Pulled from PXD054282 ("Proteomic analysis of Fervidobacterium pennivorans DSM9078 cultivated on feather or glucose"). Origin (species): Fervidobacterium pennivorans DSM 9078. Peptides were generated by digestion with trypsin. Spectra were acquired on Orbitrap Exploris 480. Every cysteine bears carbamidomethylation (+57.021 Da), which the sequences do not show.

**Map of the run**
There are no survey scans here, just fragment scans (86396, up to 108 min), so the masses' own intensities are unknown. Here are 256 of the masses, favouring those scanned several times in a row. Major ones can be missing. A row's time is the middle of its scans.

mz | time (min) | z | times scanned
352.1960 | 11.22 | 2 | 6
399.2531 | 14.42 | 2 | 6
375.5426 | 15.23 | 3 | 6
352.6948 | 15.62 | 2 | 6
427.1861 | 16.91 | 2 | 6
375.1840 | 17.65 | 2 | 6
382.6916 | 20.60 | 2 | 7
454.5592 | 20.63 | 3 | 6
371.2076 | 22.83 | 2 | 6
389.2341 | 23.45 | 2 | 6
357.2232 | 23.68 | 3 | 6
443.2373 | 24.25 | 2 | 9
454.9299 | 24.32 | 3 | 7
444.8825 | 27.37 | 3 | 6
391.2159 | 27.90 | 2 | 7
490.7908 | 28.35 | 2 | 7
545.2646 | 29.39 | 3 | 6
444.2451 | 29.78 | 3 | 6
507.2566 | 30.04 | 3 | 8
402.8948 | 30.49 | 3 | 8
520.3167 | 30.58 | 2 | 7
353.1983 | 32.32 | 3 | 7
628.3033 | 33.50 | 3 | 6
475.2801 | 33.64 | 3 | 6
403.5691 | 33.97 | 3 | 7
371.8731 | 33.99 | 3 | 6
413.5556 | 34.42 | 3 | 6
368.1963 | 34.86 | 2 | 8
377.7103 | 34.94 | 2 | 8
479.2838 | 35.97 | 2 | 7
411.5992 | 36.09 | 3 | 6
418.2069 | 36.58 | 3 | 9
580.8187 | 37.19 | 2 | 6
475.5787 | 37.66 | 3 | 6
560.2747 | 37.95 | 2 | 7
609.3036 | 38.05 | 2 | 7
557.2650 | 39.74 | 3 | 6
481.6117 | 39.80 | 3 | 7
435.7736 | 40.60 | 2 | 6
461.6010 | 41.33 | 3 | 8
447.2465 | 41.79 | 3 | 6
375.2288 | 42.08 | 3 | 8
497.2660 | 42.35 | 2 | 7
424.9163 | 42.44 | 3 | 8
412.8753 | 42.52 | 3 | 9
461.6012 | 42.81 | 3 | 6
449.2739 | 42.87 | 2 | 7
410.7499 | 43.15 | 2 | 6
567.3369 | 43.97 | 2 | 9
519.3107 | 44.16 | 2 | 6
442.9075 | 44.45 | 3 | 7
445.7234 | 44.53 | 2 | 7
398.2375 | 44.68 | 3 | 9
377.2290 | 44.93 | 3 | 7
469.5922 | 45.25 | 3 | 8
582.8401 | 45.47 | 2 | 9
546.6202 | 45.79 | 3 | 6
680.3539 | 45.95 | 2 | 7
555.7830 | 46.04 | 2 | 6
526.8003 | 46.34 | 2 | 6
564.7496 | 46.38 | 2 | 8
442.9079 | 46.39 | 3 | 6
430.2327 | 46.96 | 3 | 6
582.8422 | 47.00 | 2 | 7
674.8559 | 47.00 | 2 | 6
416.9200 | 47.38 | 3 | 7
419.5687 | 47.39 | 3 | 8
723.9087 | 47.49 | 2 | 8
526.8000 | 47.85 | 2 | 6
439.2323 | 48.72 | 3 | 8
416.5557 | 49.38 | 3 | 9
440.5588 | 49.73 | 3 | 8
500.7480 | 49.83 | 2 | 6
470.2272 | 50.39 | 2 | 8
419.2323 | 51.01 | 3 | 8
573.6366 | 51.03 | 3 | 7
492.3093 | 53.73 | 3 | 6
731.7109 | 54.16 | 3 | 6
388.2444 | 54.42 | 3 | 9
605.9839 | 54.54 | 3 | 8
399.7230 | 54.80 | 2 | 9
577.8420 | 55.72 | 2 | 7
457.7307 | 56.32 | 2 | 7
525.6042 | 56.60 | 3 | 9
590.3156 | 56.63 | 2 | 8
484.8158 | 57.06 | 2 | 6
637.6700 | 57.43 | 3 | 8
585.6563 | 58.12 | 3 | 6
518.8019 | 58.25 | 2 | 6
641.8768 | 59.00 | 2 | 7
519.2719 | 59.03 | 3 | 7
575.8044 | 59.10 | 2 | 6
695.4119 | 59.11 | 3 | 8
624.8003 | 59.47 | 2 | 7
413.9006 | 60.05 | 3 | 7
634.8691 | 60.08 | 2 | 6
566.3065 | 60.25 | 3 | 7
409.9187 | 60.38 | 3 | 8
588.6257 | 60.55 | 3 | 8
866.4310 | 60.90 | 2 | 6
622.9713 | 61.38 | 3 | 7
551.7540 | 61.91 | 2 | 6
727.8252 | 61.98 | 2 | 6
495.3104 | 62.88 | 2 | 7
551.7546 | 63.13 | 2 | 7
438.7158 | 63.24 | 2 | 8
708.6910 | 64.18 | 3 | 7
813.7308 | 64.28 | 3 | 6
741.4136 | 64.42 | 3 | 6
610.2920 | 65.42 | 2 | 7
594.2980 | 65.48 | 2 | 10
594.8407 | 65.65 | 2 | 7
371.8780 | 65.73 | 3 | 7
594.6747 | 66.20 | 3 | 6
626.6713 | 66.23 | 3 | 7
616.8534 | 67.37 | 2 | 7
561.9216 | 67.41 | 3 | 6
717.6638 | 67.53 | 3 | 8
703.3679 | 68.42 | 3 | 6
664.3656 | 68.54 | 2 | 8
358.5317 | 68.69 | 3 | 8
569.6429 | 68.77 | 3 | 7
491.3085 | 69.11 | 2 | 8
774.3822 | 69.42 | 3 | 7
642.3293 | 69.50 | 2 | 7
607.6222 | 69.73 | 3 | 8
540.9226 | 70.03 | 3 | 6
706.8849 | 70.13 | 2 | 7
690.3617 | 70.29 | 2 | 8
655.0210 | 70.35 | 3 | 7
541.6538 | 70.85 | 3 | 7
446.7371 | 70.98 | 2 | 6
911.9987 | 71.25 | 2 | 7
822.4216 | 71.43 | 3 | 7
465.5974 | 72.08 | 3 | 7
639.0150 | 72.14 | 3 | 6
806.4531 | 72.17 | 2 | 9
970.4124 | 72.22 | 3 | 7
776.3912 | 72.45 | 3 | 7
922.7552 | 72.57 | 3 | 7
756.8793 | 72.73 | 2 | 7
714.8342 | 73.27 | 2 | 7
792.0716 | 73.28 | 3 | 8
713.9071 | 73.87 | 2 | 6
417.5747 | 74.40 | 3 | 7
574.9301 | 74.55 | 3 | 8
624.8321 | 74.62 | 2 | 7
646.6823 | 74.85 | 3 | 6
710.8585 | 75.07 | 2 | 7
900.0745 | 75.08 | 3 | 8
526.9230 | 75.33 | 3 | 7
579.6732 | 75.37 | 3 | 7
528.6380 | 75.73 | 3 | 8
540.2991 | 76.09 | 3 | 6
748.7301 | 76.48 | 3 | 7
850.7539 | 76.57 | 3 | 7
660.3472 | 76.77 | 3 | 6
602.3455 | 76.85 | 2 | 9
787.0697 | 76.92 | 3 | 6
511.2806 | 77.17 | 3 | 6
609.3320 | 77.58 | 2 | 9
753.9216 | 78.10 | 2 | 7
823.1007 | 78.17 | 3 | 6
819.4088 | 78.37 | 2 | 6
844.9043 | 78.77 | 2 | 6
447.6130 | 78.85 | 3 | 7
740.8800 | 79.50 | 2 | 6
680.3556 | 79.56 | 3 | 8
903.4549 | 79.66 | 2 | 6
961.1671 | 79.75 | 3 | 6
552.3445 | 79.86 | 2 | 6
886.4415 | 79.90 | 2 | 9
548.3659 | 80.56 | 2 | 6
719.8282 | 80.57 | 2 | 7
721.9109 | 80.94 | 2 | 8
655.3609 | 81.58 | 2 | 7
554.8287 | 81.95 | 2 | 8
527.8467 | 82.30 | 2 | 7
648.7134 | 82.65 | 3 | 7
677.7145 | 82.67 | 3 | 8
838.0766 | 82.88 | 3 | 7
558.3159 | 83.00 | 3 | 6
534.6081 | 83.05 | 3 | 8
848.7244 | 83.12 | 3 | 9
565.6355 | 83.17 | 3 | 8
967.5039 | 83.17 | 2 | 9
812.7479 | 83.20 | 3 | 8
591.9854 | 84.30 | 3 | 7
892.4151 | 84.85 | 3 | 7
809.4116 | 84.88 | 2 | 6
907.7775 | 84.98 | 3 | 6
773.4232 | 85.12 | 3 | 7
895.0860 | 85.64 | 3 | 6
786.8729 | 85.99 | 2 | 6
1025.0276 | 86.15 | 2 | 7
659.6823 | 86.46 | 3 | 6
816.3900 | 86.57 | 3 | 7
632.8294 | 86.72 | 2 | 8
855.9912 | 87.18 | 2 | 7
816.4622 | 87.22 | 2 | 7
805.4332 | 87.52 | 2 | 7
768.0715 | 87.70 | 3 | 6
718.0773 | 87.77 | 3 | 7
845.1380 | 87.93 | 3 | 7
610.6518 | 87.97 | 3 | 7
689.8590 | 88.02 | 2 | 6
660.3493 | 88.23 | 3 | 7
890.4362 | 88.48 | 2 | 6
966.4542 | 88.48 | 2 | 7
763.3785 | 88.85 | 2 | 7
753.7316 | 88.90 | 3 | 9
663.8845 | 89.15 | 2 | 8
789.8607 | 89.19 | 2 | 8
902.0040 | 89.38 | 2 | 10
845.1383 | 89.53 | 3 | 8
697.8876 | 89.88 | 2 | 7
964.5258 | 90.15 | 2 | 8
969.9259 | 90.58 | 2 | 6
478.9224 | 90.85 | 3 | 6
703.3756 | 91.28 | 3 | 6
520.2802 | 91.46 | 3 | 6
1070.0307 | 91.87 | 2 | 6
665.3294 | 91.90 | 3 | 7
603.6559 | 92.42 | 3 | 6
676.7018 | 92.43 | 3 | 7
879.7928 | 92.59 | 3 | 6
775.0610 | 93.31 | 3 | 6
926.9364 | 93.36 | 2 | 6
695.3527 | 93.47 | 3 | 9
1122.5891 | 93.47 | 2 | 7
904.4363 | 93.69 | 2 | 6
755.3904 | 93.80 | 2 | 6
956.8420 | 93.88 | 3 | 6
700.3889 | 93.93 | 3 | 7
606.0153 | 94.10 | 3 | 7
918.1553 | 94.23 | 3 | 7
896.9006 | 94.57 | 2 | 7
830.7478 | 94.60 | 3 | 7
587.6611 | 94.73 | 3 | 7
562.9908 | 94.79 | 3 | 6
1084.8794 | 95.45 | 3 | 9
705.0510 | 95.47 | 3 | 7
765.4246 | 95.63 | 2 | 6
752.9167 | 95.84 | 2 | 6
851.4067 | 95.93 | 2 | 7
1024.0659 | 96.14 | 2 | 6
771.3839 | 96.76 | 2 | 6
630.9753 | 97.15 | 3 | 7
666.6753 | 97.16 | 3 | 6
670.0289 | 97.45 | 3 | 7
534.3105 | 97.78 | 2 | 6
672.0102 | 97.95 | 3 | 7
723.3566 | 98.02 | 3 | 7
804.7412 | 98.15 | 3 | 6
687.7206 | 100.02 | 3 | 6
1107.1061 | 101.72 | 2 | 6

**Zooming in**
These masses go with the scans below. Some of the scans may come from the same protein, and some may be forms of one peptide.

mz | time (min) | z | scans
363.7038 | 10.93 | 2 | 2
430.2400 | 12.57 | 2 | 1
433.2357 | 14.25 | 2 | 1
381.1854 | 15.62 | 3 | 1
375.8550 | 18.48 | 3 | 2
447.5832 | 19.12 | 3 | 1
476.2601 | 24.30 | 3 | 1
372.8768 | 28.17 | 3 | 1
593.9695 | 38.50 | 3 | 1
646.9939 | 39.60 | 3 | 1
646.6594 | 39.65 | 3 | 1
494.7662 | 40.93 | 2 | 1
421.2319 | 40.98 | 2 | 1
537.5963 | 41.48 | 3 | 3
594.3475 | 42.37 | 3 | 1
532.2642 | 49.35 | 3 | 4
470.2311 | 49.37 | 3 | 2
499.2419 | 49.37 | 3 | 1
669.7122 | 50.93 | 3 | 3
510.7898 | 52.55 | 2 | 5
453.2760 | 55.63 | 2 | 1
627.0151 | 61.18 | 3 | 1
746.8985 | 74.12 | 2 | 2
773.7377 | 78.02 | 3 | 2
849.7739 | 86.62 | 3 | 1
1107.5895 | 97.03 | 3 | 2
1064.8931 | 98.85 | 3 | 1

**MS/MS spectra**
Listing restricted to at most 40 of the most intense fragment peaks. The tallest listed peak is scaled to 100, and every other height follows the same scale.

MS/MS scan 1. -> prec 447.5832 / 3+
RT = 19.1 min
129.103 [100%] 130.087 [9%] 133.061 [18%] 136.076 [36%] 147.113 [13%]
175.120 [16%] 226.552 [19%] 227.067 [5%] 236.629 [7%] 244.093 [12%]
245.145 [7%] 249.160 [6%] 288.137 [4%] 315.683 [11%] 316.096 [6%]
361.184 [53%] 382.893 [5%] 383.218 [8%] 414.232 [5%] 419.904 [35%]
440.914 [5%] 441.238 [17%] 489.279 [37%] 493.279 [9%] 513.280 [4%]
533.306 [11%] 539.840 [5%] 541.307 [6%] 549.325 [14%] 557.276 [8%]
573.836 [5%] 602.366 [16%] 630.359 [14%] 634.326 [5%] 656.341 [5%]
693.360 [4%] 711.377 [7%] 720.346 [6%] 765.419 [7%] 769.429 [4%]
Top hit: DQLRPTPGSNKK
Est. probability: 0.75
Protein: Large ribosomal subunit protein uL15 (rplO, H9UD78), if the peptide is right
Peaks accounted for: 129.103 y1-H2O, 130.087 y1-NH3, 147.113 y1, 227.067 b2-NH3, 244.093 b2, 315.683 y6++, 513.280 b4, 533.306 y5, 549.325 y10++, 630.359 y6, 711.377 b6

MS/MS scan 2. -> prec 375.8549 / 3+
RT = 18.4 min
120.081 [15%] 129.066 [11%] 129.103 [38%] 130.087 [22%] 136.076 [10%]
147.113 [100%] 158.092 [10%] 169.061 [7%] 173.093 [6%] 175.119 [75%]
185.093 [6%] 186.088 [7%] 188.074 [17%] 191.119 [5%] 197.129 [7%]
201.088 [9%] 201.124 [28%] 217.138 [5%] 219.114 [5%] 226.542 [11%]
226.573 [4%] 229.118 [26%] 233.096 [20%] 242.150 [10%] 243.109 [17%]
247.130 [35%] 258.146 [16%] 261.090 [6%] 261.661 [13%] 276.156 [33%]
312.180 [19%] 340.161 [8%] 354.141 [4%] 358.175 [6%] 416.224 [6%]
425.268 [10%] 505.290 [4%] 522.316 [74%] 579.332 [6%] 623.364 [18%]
Top hit: MEGGQTPLHR
Est. probability: 0.99
Protein: Large ribosomal subunit protein uL15 (rplO, H9UD78)
Peaks accounted for: 158.092 y1-NH3, 175.119 y1, 233.096 a2, 243.109 int(GGQ), 261.090 b2, 261.661 y4++, 312.180 y2, 425.268 y3, 505.290 y4-NH3, 522.316 y4, 623.364 y5

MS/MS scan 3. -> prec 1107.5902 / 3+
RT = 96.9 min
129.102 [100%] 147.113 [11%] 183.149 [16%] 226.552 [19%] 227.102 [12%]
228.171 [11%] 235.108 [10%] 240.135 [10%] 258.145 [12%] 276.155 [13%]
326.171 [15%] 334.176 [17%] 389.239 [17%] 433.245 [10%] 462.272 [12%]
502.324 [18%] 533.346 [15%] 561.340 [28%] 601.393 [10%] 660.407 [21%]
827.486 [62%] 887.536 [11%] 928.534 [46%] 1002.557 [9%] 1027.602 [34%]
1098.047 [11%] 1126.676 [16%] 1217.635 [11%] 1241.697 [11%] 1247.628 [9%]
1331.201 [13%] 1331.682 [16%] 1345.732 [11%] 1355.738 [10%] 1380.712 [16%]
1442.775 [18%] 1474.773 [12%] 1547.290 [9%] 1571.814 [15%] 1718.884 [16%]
Top hit: KVYAVVNLDTLEEKFESNDVVTPEVLLEK
Est. probability: 0.99
Protein: Large ribosomal subunit protein uL15 (rplO, H9UD78)
Peaks accounted for: 129.102 y1-H2O, 147.113 y1, 227.102 int(PE), 228.171 b2, 235.108 int(YA), 258.145 y2-H2O, 276.155 y2, 326.171 int(PEV), 334.176 int(VYA), 389.239 y3, 433.245 int(VYAV), 462.272 b4, 502.324 y4, 533.346 a5, 561.340 b5, 601.393 y5, 660.407 b6, 827.486 y7, 887.536 b8, 928.534 y8, 1002.557 b9, 1027.602 y9, 1098.047 b19++, 1126.676 y10, 1241.697 y11, 1247.628 b22++, 1345.732 b12, 1355.738 y12, 1380.712 y24++, 1442.775 y13, 1474.773 b13, 1547.290 y27++, 1571.814 y14, 1718.884 y15

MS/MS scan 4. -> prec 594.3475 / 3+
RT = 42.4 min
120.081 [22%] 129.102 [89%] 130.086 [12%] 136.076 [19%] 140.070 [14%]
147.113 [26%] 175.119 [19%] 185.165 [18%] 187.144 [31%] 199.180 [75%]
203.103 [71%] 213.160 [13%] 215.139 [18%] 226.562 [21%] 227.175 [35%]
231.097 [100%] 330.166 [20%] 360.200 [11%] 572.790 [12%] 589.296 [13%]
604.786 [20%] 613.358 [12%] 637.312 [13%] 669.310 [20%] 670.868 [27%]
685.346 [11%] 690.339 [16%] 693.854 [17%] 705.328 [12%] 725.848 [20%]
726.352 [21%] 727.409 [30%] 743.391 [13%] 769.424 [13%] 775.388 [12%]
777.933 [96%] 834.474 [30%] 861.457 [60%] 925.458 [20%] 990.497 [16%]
Top hit: ILTIDQLRPTPGSNKK
Est. probability: 0.90
Protein: Large ribosomal subunit protein uL15 (rplO, H9UD78)
Peaks accounted for: 129.102 y1-H2O, 130.086 y1-NH3, 147.113 y1, 199.180 a2, 227.175 b2, 330.166 int(TID), 613.358 y11++, 670.868 y12++, 727.409 y13++, 769.424 y14-NH3++, 777.933 y14++, 834.474 y15++

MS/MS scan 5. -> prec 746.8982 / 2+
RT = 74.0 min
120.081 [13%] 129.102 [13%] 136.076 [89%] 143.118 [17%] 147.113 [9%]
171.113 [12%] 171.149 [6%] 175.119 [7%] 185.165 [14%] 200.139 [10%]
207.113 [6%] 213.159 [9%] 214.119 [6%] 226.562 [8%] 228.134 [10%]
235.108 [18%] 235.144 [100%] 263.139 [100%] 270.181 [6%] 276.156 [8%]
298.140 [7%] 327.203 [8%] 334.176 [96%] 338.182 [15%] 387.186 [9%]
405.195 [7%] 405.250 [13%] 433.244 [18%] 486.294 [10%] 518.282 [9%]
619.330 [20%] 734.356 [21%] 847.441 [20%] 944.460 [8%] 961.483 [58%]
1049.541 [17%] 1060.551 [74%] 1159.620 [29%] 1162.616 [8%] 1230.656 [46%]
Top hit: VYAVVNLDTLEEK
Est. probability: 0.99
Protein: Large ribosomal subunit protein uL15 (rplO, H9UD78)
Peaks accounted for: 129.102 y1-H2O, 136.076 imm. Y, 143.118 int(AV-CO), 147.113 y1, 171.113 int(AV), 200.139 int(NL-CO), 207.113 int(YA-CO), 214.119 int(VN), 228.134 int(NL), 235.108 int(YA), 235.144 a2, 263.139 b2, 270.181 int(AVV), 276.156 y2, 327.203 int(VNL), 334.176 b3, 387.186 y3-H2O, 405.195 y3, 405.250 a4, 433.244 b4, 518.282 y4, 619.330 y5, 734.356 y6, 847.441 y7, 944.460 y8-NH3, 961.483 y8, 1060.551 y9, 1159.620 y10, 1230.656 y11

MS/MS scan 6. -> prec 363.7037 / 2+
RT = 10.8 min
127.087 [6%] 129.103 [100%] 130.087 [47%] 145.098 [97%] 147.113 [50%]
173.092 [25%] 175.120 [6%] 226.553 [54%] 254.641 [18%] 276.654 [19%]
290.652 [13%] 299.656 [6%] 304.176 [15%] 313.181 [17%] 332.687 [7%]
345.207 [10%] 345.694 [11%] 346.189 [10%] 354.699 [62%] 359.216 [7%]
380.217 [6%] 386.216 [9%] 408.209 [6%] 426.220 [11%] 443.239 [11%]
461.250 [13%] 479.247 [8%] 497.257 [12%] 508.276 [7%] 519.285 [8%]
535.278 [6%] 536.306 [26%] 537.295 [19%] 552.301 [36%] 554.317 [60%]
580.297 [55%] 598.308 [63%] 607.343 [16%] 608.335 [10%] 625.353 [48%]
Top hit: TAGRGHK
Est. probability: 0.98
Protein: Large ribosomal subunit protein uL15 (rplO, H9UD78)
Peaks accounted for: 129.103 y1-H2O, 130.087 y1-NH3, 145.098 a2, 147.113 y1, 173.092 b2, 290.652 b6++, 313.181 y6++, 354.699 precursor-H2O++, 386.216 b4, 408.209 int(GRGH), 443.239 b5, 537.295 y5-NH3, 552.301 a6, 554.317 y5, 580.297 b6, 625.353 y6

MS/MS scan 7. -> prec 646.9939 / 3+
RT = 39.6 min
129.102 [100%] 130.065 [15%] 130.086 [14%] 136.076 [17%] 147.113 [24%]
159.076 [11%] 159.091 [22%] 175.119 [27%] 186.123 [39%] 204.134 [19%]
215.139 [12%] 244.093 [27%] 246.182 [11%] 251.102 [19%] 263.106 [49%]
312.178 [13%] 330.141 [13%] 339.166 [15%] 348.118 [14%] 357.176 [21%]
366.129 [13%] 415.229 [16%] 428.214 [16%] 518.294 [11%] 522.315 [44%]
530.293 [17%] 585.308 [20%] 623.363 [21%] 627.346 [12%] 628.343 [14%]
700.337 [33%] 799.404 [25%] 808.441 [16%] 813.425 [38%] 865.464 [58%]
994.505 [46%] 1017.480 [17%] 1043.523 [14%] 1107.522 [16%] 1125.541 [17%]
Top hit: GTGKVSPWMEGGQTPLHR as its M+1 isotope
Est. probability: 0.99
Protein: Large ribosomal subunit protein uL15 (rplO, H9UD78)
Peaks accounted for: 159.076 b2, 159.091 imm. W, 175.119 y1, 244.093 int(EGG), 312.178 y2, 522.315 y4, 530.293 b6, 623.363 y5, 627.346 b7, 808.441 y7, 813.425 b8, 865.464 y8, 994.505 y9, 1125.541 y10

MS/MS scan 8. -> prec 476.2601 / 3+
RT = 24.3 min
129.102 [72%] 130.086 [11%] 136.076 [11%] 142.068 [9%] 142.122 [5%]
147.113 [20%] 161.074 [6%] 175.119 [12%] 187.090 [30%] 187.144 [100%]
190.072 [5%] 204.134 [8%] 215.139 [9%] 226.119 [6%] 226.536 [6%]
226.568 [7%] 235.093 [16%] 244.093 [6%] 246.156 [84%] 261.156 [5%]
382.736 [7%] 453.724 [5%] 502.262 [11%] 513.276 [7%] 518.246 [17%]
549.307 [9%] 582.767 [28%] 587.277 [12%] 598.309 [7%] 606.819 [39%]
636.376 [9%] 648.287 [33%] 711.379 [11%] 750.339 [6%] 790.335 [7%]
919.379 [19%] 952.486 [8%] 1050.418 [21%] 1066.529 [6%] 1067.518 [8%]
Top hit: TIDQLRPTPGSNK
Est. probability: 0.90
Protein: Large ribosomal subunit protein uL15 (rplO, H9UD78)
Peaks accounted for: 129.102 y1-H2O, 130.086 y1-NH3, 147.113 y1, 187.144 a2, 215.139 b2, 261.156 y2, 502.262 y5, 513.276 int(DQLR), 549.307 y10++, 598.309 y11-NH3++, 606.819 y11++

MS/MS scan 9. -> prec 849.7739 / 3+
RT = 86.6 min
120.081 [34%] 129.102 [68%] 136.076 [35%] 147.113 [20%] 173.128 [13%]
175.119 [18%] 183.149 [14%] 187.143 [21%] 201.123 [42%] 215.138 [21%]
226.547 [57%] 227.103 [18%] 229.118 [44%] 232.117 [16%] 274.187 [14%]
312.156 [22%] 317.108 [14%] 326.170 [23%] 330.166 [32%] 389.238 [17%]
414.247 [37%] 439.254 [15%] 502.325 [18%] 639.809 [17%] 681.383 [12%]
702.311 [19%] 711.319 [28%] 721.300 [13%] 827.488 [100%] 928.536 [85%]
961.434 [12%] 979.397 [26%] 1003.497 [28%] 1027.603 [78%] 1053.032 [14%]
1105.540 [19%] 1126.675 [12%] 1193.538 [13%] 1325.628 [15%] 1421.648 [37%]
Compared with scan 3, the neutral mass is about 773.45 Da lighter. Recurring here: that scan's y1, y3, y4, y7, y8, y9 and y10. Moved by the same mass, divided by the ion's charge: that scan's b19++ to 711.319 (b12++ here).
Top hit: LDTLEEKFESNDVVTPEVLLEK
Est. probability: 0.99
Protein: Large ribosomal subunit protein uL15 (rplO, H9UD78)
Peaks accounted for: 120.081 imm. F, 129.102 y1-H2O, 147.113 y1, 187.143 int(TL-CO), 201.123 a2, 215.138 int(TL), 227.103 int(PE), 229.118 b2, 312.156 b3-H2O, 317.108 int(SND), 326.170 int(PEV), 330.166 b3, 389.238 y3, 414.247 y7++, 439.254 int(PEVL), 502.325 y4, 681.383 int(PEVLLE), 702.311 b12-H2O++, 711.319 b12++, 827.488 y7, 928.536 y8, 1027.603 y9, 1053.032 y18++, 1105.540 b9, 1126.675 y10, 1421.648 b12

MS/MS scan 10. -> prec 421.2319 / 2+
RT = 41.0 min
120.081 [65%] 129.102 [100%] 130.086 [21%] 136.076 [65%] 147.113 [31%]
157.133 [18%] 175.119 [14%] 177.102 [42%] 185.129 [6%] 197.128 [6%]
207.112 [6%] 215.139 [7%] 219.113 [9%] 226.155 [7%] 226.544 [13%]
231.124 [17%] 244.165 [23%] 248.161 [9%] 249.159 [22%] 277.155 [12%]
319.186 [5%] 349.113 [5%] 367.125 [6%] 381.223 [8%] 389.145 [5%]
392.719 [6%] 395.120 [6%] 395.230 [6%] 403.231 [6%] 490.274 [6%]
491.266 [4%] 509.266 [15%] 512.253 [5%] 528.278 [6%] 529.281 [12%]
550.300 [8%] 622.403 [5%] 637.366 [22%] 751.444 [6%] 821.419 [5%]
Top hit: GFKNFTK
Est. probability: 0.99
Protein: Large ribosomal subunit protein uL15 (rplO, H9UD78)
Peaks accounted for: 120.081 imm. F, 129.102 y1-H2O, 130.086 y1-NH3, 147.113 y1, 177.102 a2, 248.161 y2, 319.186 y5++, 392.719 y6++, 395.230 y3, 491.266 y4-H2O, 509.266 y4, 637.366 y5

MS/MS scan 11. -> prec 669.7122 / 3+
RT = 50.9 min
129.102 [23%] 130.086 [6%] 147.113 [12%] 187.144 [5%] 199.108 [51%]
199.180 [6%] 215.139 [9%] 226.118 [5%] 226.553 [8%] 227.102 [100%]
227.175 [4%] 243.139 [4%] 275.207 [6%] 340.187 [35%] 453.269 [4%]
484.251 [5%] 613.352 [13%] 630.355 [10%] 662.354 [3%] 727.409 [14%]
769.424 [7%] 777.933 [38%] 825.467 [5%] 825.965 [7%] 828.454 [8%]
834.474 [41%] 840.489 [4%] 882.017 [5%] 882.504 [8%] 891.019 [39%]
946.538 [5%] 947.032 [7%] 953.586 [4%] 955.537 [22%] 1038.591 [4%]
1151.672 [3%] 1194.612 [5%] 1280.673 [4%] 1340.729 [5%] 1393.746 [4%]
Compared with scan 4, the neutral mass is about 226.09 Da heavier. Shared peaks include that scan's y1, y11++, y13++, y14++ and y15++. Shifted by that mass: scan 4's b2 to 453.269 (b4 here).
Top hit: PEILTIDQLRPTPGSNKK
Est. probability: 0.99
Protein: Large ribosomal subunit protein uL15 (rplO, H9UD78)
Peaks accounted for: 129.102 y1-H2O, 130.086 y1-NH3, 147.113 y1, 187.144 int(LT-CO), 199.108 a2, 199.180 int(IL-CO), 215.139 int(LT), 227.102 b2, 227.175 int(IL), 275.207 y2, 340.187 b3, 453.269 b4, 484.251 int(PGSNK), 613.352 y11++, 630.355 y6, 662.354 y12-NH3++, 727.409 y13++, 769.424 y14-NH3++, 777.933 y14++, 825.467 y15-H2O++, 825.965 y15-NH3++, 828.454 y8, 834.474 y15++, 882.017 y16-H2O++, 882.504 y16-NH3++, 891.019 y16++, 946.538 y17-H2O++, 947.032 y17-NH3++, 955.537 y17++, 1340.729 y12

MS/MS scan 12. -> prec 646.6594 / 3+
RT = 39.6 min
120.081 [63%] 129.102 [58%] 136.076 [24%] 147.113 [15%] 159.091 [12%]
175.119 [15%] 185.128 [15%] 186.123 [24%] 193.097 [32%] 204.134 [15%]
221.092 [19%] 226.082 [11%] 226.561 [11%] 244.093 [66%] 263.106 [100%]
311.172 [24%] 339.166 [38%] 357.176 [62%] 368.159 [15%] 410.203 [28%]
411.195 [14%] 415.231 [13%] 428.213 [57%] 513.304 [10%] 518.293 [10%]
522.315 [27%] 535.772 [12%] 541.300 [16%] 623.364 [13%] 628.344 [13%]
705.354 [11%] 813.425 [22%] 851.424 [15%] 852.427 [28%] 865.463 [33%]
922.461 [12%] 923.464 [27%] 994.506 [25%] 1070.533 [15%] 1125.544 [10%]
Relative to scan 2, this peptide measures about 812.41 Da heavier. The peaks in common include that scan's y1, y4 and y5.
Top hit: GTGKVSPWMEGGQTPLHR
Est. probability: 0.90
Protein: Large ribosomal subunit protein uL15 (rplO, H9UD78)
Peaks accounted for: 159.091 imm. W, 175.119 y1, 522.315 y4, 623.364 y5, 813.425 b8, 865.463 y8, 994.506 y9, 1125.544 y10

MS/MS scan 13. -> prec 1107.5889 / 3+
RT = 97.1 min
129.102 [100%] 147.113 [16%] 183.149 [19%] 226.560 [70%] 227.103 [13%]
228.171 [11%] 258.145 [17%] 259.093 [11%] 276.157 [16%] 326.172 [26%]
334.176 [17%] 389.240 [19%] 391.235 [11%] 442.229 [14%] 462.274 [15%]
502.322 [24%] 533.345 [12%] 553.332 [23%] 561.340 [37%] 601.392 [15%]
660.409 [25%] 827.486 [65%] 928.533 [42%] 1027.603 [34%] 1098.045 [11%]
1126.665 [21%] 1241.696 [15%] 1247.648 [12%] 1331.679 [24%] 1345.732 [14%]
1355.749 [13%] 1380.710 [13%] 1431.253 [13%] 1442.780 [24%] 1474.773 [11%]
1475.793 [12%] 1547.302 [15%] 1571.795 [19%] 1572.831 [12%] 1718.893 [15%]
The same precursor as scan 3 and at about the same time. The peaks in common include scan 3's y10, y11, y12, y13, y14, y15, y24++ and y27++.
Top hit: KVYAVVNLDTLEEKFESNDVVTPEVLLEK
Est. probability: 0.99
Protein: Large ribosomal subunit protein uL15 (rplO, H9UD78)
Peaks accounted for: 129.102 y1-H2O, 147.113 y1, 227.103 int(PE), 228.171 b2, 258.145 y2-H2O, 259.093 int(EE), 276.157 y2, 326.172 int(PEV), 334.176 int(VYA), 389.240 y3, 391.235 b3, 442.229 int(VNLD), 462.274 b4, 502.322 y4, 533.345 a5, 561.340 b5, 601.392 y5, 660.409 b6, 827.486 y7, 928.533 y8, 1027.603 y9, 1098.045 b19++, 1126.665 y10, 1241.696 y11, 1247.648 b22++, 1345.732 b12, 1355.749 y12, 1380.710 y24++, 1442.780 y13, 1474.773 b13, 1547.302 y27++, 1571.795 y14, 1718.893 y15

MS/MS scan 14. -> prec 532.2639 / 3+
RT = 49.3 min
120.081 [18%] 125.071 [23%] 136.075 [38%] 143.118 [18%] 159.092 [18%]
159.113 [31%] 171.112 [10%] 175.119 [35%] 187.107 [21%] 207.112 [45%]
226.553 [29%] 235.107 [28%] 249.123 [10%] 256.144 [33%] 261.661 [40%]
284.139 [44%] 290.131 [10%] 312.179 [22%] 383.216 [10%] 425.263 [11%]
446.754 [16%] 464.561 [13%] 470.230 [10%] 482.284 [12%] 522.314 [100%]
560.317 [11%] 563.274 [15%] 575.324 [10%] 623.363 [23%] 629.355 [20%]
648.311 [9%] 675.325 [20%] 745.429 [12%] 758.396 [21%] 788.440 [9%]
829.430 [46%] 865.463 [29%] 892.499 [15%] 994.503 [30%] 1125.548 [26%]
Compared with scan 12, the neutral mass is about 343.19 Da lighter. Shared peaks include scan 12's y1, y4, y5, y8, y9 and y10.
Top hit: VSPWMEGGQTPLHR
Est. probability: 0.99
Protein: Large ribosomal subunit protein uL15 (rplO, H9UD78)
Peaks accounted for: 159.092 imm. W, 159.113 a2, 175.119 y1, 187.107 b2, 256.144 int(PW-CO), 261.661 y4++, 284.139 int(PW), 312.179 y2, 425.263 y3, 470.230 y12+++, 522.314 y4, 563.274 y10++, 623.363 y5, 865.463 y8, 994.503 y9, 1125.548 y10

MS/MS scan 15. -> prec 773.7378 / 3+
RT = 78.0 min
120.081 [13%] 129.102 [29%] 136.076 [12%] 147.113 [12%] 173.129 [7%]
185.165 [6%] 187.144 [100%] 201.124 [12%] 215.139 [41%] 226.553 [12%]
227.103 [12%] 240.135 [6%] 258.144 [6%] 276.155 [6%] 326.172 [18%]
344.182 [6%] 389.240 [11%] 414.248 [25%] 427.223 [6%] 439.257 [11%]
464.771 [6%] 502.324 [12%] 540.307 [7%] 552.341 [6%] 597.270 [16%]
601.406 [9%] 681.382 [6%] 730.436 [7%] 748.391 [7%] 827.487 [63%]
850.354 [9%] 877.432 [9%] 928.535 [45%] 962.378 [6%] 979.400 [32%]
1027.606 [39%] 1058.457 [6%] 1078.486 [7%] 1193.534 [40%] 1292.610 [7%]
Compared with scan 9, the neutral mass is about 228.11 Da lighter. Shared peaks include that scan's y1, y3, y4, y7, y7++, y8 and y9. Moved by the same mass, divided by the ion's charge: scan 9's b9 to 877.432 (b7 here), b12 to 1193.534 (b10 here), b12++ to 597.270 (b10++ here).
Top hit: TLEEKFESNDVVTPEVLLEK
Est. probability: 0.99
Protein: Large ribosomal subunit protein uL15 (rplO, H9UD78)
Peaks accounted for: 120.081 imm. F, 129.102 y1-H2O, 147.113 y1, 173.129 int(VT-CO), 187.144 a2, 201.124 int(VT), 215.139 b2, 227.103 int(PE), 258.144 y2-H2O, 276.155 y2, 326.172 b3-H2O, 344.182 b3, 389.240 y3, 414.248 y7++, 427.223 int(VTPE), 439.257 int(PEVL), 464.771 y8++, 502.324 y4, 552.341 int(PEVLL), 597.270 b10++, 681.382 int(PEVLLE), 730.436 y6, 748.391 b6, 827.487 y7, 877.432 b7, 928.535 y8, 1027.606 y9, 1193.534 b10, 1292.610 b11

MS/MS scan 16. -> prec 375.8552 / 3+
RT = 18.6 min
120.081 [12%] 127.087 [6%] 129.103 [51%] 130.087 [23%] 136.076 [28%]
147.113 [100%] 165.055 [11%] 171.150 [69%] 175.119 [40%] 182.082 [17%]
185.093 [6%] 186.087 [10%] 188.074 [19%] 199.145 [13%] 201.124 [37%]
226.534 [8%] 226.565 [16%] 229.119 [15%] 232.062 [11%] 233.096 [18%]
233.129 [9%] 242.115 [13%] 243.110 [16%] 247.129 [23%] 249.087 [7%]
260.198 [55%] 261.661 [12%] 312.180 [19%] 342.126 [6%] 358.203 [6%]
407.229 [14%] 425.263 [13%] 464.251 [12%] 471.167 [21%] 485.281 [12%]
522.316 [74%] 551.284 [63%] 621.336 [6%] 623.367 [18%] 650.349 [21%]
The same precursor as scan 2 and at about the same time. Shared peaks include that scan's y1, y2, y3, y4, y4++ and y5.
Top hit: MEGGQTPLHR
Est. probability: 0.98
Protein: Large ribosomal subunit protein uL15 (rplO, H9UD78)
Peaks accounted for: 175.119 y1, 233.096 a2, 243.110 int(GGQ), 261.661 y4++, 312.180 y2, 425.263 y3, 522.316 y4, 623.367 y5

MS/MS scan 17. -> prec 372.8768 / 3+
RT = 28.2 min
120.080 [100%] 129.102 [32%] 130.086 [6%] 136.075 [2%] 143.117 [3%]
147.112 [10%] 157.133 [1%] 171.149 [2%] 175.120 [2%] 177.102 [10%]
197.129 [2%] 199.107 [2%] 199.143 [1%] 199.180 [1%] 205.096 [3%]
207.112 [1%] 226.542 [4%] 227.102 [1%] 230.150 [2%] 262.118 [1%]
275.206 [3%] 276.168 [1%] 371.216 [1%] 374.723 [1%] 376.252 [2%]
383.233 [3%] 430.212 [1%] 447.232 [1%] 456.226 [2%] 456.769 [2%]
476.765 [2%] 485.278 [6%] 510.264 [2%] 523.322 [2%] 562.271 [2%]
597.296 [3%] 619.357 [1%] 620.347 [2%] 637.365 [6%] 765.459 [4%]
Relative to scan 10, this peptide measures about 275.16 Da heavier. Shared peaks include scan 10's y1. Moved by the same mass, divided by the ion's charge: scan 10's y2 to 523.322 (y4 here), y5++ to 456.769 (y7++ here).
Top hit: FGFKNFTKK
Est. probability: 0.99
Protein: Large ribosomal subunit protein uL15 (rplO, H9UD78)
Peaks accounted for: 120.080 imm. F, 129.102 y1-H2O, 130.086 y1-NH3, 147.112 y1, 177.102 a2, 205.096 b2, 230.150 int(TK), 262.118 int(NF), 275.206 y2, 276.168 int(FK), 374.723 y6-NH3++, 376.252 y3, 383.233 y6++, 447.232 int(GFKN), 456.769 y7++, 485.278 y8++, 523.322 y4, 619.357 y5-H2O, 637.365 y5, 765.459 y6

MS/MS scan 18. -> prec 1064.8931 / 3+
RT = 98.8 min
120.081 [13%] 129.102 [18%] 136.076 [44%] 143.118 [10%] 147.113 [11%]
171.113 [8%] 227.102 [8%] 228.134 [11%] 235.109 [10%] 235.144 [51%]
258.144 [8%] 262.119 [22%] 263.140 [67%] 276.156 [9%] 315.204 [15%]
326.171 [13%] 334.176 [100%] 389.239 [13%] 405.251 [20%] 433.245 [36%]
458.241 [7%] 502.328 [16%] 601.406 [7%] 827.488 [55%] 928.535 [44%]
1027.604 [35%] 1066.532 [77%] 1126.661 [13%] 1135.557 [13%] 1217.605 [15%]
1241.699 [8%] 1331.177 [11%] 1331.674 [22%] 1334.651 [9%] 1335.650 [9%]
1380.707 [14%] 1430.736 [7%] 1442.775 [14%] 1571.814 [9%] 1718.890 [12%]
Against scan 13, the neutral mass is about 128.09 Da lighter. The peaks in common include that scan's y7, y8, y9, y11, y13, y14, y15 and y24++. Shifted by that mass: scan 13's b3 to 263.140 (b2 here), b5 to 433.245 (b4 here).
Top hit: VYAVVNLDTLEEKFESNDVVTPEVLLEK
Est. probability: 0.99
Protein: Large ribosomal subunit protein uL15 (rplO, H9UD78)
Peaks accounted for: 120.081 imm. F, 129.102 y1-H2O, 136.076 imm. Y, 143.118 int(AV-CO), 147.113 y1, 171.113 int(AV), 227.102 int(PE), 228.134 int(NL), 235.109 int(YA), 235.144 a2, 258.144 y2-H2O, 263.140 b2, 276.156 y2, 326.171 int(PEV), 334.176 b3, 389.239 y3, 405.251 a4, 433.245 b4, 502.328 y4, 827.488 y7, 928.535 y8, 1027.604 y9, 1217.605 y21++, 1241.699 y11, 1331.177 y23++, 1331.674 y23++ isotope, 1380.707 y24++, 1442.775 y13, 1571.814 y14, 1718.890 y15

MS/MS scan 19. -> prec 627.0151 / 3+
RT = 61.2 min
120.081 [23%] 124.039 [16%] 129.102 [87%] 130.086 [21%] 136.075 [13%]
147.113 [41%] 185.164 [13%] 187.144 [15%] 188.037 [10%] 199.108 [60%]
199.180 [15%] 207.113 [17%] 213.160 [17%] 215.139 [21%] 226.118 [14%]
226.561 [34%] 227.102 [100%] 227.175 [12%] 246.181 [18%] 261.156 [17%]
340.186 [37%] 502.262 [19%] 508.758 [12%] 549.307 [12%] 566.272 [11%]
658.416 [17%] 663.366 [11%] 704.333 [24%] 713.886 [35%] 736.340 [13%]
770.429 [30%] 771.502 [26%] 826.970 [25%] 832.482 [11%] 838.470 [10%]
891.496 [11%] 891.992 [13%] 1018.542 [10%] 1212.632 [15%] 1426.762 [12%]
Relative to scan 11, the neutral mass is about 128.09 Da lighter. Shared peaks include that scan's b2, b3 and y1. Moved by the same mass, divided by the ion's charge: scan 11's y6 to 502.262 (y5 here), y11++ to 549.307 (y10++ here), y12 to 1212.632 (y11 here), y13++ to 663.366 (y12++ here), y14++ to 713.886 (y13++ here).
Top hit: PEILTIDQLRPTPGSNK
Est. probability: 0.99
Protein: Large ribosomal subunit protein uL15 (rplO, H9UD78)
Peaks accounted for: 129.102 y1-H2O, 130.086 y1-NH3, 147.113 y1, 187.144 int(LT-CO), 199.108 a2, 199.180 int(IL-CO), 215.139 int(LT), 227.102 b2, 227.175 int(IL), 261.156 y2, 340.186 b3, 502.262 y5, 549.307 y10++, 663.366 y12++, 713.886 y13++, 770.429 y14++, 826.970 y15++, 891.496 y16++, 891.992 y16++ isotope, 1212.632 y11, 1426.762 y13

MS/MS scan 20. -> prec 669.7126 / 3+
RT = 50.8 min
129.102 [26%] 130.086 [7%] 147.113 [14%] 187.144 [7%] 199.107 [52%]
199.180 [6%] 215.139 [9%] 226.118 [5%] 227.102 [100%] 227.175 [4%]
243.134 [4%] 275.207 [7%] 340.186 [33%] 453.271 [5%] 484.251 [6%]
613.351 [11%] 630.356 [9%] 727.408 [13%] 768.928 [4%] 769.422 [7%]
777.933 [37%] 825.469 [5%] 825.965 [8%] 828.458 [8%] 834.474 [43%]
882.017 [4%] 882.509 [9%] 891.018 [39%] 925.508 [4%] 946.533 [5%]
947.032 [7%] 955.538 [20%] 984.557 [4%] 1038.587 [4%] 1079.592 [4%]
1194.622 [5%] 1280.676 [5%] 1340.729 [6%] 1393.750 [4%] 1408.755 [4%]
The same precursor as scan 11 and at about the same time. Recurring here: scan 11's y8, y11++, y12, y13++, y14++, y15++, y16++ and y17++.
Top hit: PEILTIDQLRPTPGSNKK
Est. probability: 0.99
Protein: Large ribosomal subunit protein uL15 (rplO, H9UD78)
Peaks accounted for: 129.102 y1-H2O, 130.086 y1-NH3, 147.113 y1, 187.144 int(LT-CO), 199.107 a2, 199.180 int(IL-CO), 215.139 int(LT), 227.102 b2, 227.175 int(IL), 243.134 int(EI), 275.207 y2, 340.186 b3, 453.271 b4, 484.251 int(PGSNK), 613.351 y11++, 630.356 y6, 727.408 y13++, 768.928 y14-H2O++, 769.422 y14-NH3++, 777.933 y14++, 825.469 y15-H2O++, 825.965 y15-NH3++, 828.458 y8, 834.474 y15++, 882.017 y16-H2O++, 882.509 y16-NH3++, 891.018 y16++, 946.533 y17-H2O++, 947.032 y17-NH3++, 955.538 y17++, 984.557 y9, 1340.729 y12

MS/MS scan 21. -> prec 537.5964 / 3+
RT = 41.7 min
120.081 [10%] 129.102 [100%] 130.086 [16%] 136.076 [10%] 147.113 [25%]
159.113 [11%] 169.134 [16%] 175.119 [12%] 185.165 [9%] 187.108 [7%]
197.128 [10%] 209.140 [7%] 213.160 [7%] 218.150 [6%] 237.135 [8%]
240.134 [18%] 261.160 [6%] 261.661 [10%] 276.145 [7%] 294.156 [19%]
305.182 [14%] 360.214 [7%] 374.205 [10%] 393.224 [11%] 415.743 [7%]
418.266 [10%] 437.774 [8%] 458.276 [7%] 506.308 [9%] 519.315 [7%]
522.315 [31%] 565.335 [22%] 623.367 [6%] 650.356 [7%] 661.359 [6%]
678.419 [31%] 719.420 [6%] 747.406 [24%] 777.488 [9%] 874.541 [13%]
Against scan 14, the neutral mass is about 16.00 Da heavier. Recurring here: that scan's b2, y1, y4, y4++ and y5.
Top hit: VSPWM(ox)EGGQTPLHR
Est. probability: 0.90
Protein: Large ribosomal subunit protein uL15 (rplO, H9UD78)
Peaks accounted for: 159.113 a2, 175.119 y1, 187.108 b2, 261.661 y4++, 522.315 y4, 623.367 y5

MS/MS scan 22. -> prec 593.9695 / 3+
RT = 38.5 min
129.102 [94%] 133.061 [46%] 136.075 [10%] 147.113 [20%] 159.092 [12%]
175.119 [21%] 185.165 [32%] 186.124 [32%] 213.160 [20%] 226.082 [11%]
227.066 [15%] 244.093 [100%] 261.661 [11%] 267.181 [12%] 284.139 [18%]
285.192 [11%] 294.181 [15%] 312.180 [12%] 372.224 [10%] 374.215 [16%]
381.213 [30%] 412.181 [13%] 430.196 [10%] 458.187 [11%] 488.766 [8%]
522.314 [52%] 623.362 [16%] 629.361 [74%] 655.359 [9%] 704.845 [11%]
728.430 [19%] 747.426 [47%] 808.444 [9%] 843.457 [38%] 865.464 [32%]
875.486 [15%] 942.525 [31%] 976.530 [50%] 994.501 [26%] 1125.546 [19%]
Compared with scan 12, this peptide measures about 158.07 Da lighter. Shared peaks include that scan's y1, y4, y5, y8, y9 and y10. Shifted by that mass: scan 12's b8 to 655.359 (b6 here).
Top hit: GKVSPWMEGGQTPLHR
Est. probability: 0.99
Protein: Large ribosomal subunit protein uL15 (rplO, H9UD78)
Peaks accounted for: 159.092 imm. W, 175.119 y1, 186.124 b2, 261.661 y4++, 267.181 b3-H2O, 285.192 b3, 312.180 y2, 372.224 b4, 522.314 y4, 623.362 y5, 655.359 b6, 704.845 y12++, 808.444 y7, 865.464 y8, 994.501 y9, 1125.546 y10
Probable co-eluting peptide: DQVDVPASNLK (2+, m/z 593.31): 147.113 y1, 244.093 b2, 458.187 b4, 629.361 y6, 728.430 y7, 843.457 y8, 942.525 y9

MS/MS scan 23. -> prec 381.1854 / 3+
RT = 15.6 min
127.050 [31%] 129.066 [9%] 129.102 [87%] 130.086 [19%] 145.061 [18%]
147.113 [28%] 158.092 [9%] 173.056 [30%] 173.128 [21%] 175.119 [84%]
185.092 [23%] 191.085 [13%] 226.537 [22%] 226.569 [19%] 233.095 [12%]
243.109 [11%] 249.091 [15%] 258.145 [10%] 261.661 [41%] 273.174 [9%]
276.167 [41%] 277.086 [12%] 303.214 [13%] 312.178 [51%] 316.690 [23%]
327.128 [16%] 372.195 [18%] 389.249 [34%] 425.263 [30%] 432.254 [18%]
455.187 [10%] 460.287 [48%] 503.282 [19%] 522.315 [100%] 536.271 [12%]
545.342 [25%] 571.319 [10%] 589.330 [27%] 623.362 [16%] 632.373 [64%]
Relative to scan 16, the neutral mass is about 15.99 Da heavier. Shared peaks include scan 16's y1, y2, y3, y4, y4++ and y5.
Top hit: M(ox)EGGQTPLHR
Est. probability: 0.99
Protein: Large ribosomal subunit protein uL15 (rplO, H9UD78)
Peaks accounted for: 158.092 y1-NH3, 175.119 y1, 243.109 int(GGQ), 249.091 a2, 261.661 y4++, 277.086 b2, 312.178 y2, 327.128 b4-CH4SO, 425.263 y3, 455.187 b5-CH4SO, 522.315 y4, 623.362 y5

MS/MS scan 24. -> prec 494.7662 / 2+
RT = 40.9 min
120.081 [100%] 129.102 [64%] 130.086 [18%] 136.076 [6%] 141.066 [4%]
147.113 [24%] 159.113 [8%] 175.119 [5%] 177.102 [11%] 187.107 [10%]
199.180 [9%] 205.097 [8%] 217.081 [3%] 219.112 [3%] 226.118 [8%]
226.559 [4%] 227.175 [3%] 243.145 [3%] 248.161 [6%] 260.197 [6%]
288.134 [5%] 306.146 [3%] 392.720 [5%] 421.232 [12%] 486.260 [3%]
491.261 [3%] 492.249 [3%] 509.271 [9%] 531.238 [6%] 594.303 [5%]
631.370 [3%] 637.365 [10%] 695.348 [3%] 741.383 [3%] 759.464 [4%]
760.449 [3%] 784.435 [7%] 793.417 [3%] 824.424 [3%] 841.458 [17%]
Relative to scan 17, the neutral mass is about 128.09 Da lighter. Shared peaks include scan 17's b2 and y1. Shifted by that mass, divided by the ion's charge: scan 17's y3 to 248.161 (y2 here), y5 to 509.271 (y4 here), y6 to 637.365 (y5 here), y7++ to 392.720 (y6++ here), y8++ to 421.232 (y7++ here).
Top hit: FGFKNFTK
Est. probability: 0.99
Protein: Large ribosomal subunit protein uL15 (rplO, H9UD78)
Peaks accounted for: 120.081 imm. F, 129.102 y1-H2O, 130.086 y1-NH3, 147.113 y1, 177.102 a2, 205.097 b2, 243.145 int(KN), 248.161 y2, 392.720 y6++, 421.232 y7++, 491.261 y4-H2O, 492.249 y4-NH3, 509.271 y4, 594.303 b5, 637.365 y5, 784.435 y6, 841.458 y7

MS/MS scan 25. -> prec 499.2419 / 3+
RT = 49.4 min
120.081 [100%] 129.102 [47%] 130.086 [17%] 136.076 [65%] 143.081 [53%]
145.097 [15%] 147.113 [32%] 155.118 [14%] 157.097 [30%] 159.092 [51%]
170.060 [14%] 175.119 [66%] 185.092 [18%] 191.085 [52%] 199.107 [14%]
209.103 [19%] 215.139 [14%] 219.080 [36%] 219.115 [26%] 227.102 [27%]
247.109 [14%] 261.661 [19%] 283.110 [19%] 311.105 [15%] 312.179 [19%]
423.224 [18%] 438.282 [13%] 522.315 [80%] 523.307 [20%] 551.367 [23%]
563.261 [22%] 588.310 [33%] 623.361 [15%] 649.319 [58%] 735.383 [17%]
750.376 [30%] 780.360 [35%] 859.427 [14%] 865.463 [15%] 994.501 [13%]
Relative to scan 14, the neutral mass is about 99.07 Da lighter. Recurring here: that scan's y1, y2, y4, y4++, y5, y8 and y9.
Top hit: SPWMEGGQTPLHR
Est. probability: 0.99
Protein: Large ribosomal subunit protein uL15 (rplO, H9UD78)
Peaks accounted for: 157.097 a2, 159.092 imm. W, 175.119 y1, 185.092 b2, 261.661 y4++, 312.179 y2, 522.315 y4, 623.361 y5, 865.463 y8, 994.501 y9

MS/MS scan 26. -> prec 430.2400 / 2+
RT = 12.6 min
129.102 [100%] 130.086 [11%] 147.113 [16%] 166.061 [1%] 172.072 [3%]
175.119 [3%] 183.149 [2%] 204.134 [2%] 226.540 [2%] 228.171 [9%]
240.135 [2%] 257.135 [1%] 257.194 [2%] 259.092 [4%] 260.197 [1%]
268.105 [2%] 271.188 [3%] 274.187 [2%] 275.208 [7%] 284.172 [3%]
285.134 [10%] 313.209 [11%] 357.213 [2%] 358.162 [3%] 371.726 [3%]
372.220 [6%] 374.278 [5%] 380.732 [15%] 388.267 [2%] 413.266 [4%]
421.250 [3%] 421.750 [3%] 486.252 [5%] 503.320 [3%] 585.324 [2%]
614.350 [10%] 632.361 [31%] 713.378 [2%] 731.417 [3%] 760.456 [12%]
Top hit: LGRGQGSGK
Est. probability: 0.90
Protein: Large ribosomal subunit protein uL15 (rplO, H9UD78)
Peaks accounted for: 129.102 y1-H2O, 130.086 y1-NH3, 147.113 y1, 204.134 y2, 713.378 b8

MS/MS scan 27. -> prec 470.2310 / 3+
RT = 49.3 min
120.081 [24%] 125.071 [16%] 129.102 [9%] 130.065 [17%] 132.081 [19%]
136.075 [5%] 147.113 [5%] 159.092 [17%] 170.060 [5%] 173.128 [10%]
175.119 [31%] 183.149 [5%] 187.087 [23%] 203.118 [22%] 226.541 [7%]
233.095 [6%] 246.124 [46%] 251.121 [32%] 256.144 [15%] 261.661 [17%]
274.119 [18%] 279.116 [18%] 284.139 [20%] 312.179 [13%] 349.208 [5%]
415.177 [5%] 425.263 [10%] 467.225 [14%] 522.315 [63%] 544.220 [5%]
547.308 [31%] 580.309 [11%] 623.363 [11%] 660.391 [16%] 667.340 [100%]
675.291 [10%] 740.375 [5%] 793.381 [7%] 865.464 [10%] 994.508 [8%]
Against scan 25, this peptide measures about 87.03 Da lighter. Recurring here: that scan's y1, y2, y4, y4++, y5, y8 and y9.
Top hit: PWMEGGQTPLHR
Est. probability: 0.99
Protein: Large ribosomal subunit protein uL15 (rplO, H9UD78)
Peaks accounted for: 159.092 imm. W, 175.119 y1, 256.144 a2, 261.661 y4++, 284.139 b2, 312.179 y2, 415.177 b3, 425.263 y3, 522.315 y4, 544.220 b4, 623.363 y5, 865.464 y8, 994.508 y9

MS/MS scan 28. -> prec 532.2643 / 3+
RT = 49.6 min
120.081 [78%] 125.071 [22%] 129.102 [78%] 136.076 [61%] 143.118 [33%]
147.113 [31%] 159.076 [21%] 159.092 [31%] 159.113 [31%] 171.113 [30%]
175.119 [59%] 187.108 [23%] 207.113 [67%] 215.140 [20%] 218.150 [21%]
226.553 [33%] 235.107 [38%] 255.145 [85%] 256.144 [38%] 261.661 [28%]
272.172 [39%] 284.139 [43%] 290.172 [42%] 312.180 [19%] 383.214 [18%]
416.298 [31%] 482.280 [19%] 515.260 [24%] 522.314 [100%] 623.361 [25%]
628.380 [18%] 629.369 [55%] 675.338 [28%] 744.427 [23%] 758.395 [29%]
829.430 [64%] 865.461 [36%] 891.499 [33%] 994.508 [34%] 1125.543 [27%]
The same precursor as scan 14 and at about the same time. Shared peaks include that scan's y1, y2, y4, y4++, y5, y8, y9 and y10.
Top hit: VSPWMEGGQTPLHR
Est. probability: 0.99
Protein: Large ribosomal subunit protein uL15 (rplO, H9UD78)
Peaks accounted for: 159.092 imm. W, 159.113 a2, 175.119 y1, 187.108 b2, 261.661 y4++, 312.180 y2, 522.314 y4, 623.361 y5, 865.461 y8, 994.508 y9, 1125.543 y10

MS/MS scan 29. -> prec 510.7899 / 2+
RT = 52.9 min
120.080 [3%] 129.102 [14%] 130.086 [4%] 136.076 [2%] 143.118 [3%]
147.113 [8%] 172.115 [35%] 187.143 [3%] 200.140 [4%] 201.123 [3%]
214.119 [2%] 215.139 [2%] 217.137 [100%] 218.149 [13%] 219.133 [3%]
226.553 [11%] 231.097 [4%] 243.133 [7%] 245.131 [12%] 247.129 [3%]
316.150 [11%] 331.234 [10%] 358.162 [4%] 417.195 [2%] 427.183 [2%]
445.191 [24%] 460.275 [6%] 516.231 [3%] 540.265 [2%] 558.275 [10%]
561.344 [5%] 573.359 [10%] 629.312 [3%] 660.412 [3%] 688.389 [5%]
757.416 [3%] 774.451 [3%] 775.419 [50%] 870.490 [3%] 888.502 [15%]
Top hit: KVYAVVNLD
Est. probability: 0.65
Protein: Large ribosomal subunit protein uL15 (rplO, H9UD78), if the peptide is right
Peaks accounted for: 136.076 imm. Y, 247.129 y2, 561.344 b5, 660.412 b6, 757.416 b7-NH3, 774.451 b7

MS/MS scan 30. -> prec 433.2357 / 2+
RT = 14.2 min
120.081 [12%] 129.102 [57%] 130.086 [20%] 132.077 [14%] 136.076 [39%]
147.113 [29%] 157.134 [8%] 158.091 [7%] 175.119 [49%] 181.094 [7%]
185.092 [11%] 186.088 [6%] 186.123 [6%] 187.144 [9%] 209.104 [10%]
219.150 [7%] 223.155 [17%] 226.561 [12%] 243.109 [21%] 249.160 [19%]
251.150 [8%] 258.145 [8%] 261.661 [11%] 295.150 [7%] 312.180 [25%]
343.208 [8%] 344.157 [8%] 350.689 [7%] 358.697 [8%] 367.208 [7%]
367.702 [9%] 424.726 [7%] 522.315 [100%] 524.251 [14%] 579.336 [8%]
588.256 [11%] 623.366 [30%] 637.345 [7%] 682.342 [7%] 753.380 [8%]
Against scan 2, this peptide measures about 260.09 Da lighter. The peaks in common include that scan's y1, y2, y4, y4++ and y5.
Top hit: GGQTPLHR
Est. probability: 0.95
Protein: Large ribosomal subunit protein uL15 (rplO, H9UD78)
Peaks accounted for: 158.091 y1-NH3, 175.119 y1, 186.088 int(GQ), 223.155 int(LH-CO), 243.109 b3, 251.150 int(LH), 261.661 y4++, 295.150 y2-NH3, 312.180 y2, 344.157 b4, 367.208 y6-H2O++, 367.702 y6-NH3++, 424.726 precursor-NH3++, 522.315 y4, 623.366 y5

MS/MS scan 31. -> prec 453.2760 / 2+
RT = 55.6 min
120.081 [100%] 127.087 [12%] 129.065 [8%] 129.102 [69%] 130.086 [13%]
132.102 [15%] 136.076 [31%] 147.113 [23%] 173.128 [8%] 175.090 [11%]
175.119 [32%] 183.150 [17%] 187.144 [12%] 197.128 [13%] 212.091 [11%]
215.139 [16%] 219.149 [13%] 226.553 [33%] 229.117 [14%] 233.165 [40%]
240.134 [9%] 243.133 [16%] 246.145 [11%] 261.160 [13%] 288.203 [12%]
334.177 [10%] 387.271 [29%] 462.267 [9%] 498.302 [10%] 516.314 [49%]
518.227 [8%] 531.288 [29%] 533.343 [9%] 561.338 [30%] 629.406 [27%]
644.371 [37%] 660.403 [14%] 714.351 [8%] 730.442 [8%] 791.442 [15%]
Relative to scan 13, the neutral mass is about 2415.21 Da lighter. Shared peaks include that scan's b4, b5 and b6.
Top hit: KVYAVVNL
Est. probability: 0.98
Protein: Large ribosomal subunit protein uL15 (rplO, H9UD78)
Peaks accounted for: 132.102 y1, 136.076 imm. Y, 229.117 y2-NH3, 246.145 y2, 462.267 b4, 498.302 y5-NH3, 533.343 a5, 561.338 b5, 660.403 b6

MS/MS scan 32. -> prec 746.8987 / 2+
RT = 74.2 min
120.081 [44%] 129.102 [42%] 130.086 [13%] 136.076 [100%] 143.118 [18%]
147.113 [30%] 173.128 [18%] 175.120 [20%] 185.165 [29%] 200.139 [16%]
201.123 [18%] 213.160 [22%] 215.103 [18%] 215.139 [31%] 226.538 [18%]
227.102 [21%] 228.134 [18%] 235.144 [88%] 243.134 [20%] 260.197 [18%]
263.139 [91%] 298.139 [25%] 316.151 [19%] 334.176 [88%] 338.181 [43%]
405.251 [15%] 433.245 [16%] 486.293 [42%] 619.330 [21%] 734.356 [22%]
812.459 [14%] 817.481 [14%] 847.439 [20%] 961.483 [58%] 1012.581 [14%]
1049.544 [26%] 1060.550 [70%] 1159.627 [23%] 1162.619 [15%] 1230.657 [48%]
Same precursor as scan 5 and at about the same time. Recurring here: scan 5's y1, y5, y6, y7, y8, y9, y10 and y11.
Top hit: VYAVVNLDTLEEK
Est. probability: 0.99
Protein: Large ribosomal subunit protein uL15 (rplO, H9UD78)
Peaks accounted for: 129.102 y1-H2O, 130.086 y1-NH3, 136.076 imm. Y, 147.113 y1, 200.139 int(NL-CO), 215.139 int(TL), 228.134 int(NL), 235.144 a2, 243.134 int(LE), 263.139 b2, 334.176 b3, 405.251 a4, 433.245 b4, 619.330 y5, 734.356 y6, 847.439 y7, 961.483 y8, 1060.550 y9, 1159.627 y10, 1230.657 y11

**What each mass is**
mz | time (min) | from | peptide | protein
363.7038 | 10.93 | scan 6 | TAGRGHK | rplO
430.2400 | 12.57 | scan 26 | LGRGQGSGK | rplO
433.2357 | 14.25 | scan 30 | GGQTPLHR | rplO
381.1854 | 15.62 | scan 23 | M(ox)EGGQTPLHR | rplO
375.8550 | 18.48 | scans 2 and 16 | MEGGQTPLHR | rplO
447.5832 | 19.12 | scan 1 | DQLRPTPGSNKK (uncertain) | rplO, if the peptide is right
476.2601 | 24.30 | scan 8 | TIDQLRPTPGSNK | rplO
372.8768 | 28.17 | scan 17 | FGFKNFTKK | rplO
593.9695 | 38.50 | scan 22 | GKVSPWMEGGQTPLHR | rplO
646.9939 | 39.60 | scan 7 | GTGKVSPWMEGGQTPLHR as its M+1 isotope | rplO
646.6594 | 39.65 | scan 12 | GTGKVSPWMEGGQTPLHR | rplO
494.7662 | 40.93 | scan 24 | FGFKNFTK | rplO
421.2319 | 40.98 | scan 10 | GFKNFTK | rplO
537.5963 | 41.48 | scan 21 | VSPWM(ox)EGGQTPLHR | rplO
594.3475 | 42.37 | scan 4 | ILTIDQLRPTPGSNKK | rplO
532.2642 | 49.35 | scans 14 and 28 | VSPWMEGGQTPLHR | rplO
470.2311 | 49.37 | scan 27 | PWMEGGQTPLHR | rplO
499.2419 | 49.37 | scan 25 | SPWMEGGQTPLHR | rplO
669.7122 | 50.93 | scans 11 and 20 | PEILTIDQLRPTPGSNKK | rplO
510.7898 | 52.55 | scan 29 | KVYAVVNLD (uncertain) | rplO, if the peptide is right
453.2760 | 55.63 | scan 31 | KVYAVVNL | rplO
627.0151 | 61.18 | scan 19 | PEILTIDQLRPTPGSNK | rplO
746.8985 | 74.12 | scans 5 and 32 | VYAVVNLDTLEEK | rplO
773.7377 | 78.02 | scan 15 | TLEEKFESNDVVTPEVLLEK | rplO
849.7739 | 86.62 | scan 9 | LDTLEEKFESNDVVTPEVLLEK | rplO
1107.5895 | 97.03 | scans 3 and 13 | KVYAVVNLDTLEEKFESNDVVTPEVLLEK | rplO
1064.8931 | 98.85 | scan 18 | VYAVVNLDTLEEKFESNDVVTPEVLLEK | rplO

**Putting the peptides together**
- Scans 2, 3, 4, 5, 6, 7, 8, 9, 10, 11, 12, 13, 14, 15, 16, 17, 18, 19, 20, 21, 22, 23, 24, 25, 26, 27, 28, 30, 31 and 32: 22 peptides of Large ribosomal subunit protein uL15 (rplO, H9UD78). These scans cover residues 2-19, 23-31, 34-40, 46-63 and 68-104 of its 151 residues. Scans 1 and 29 may belong here too.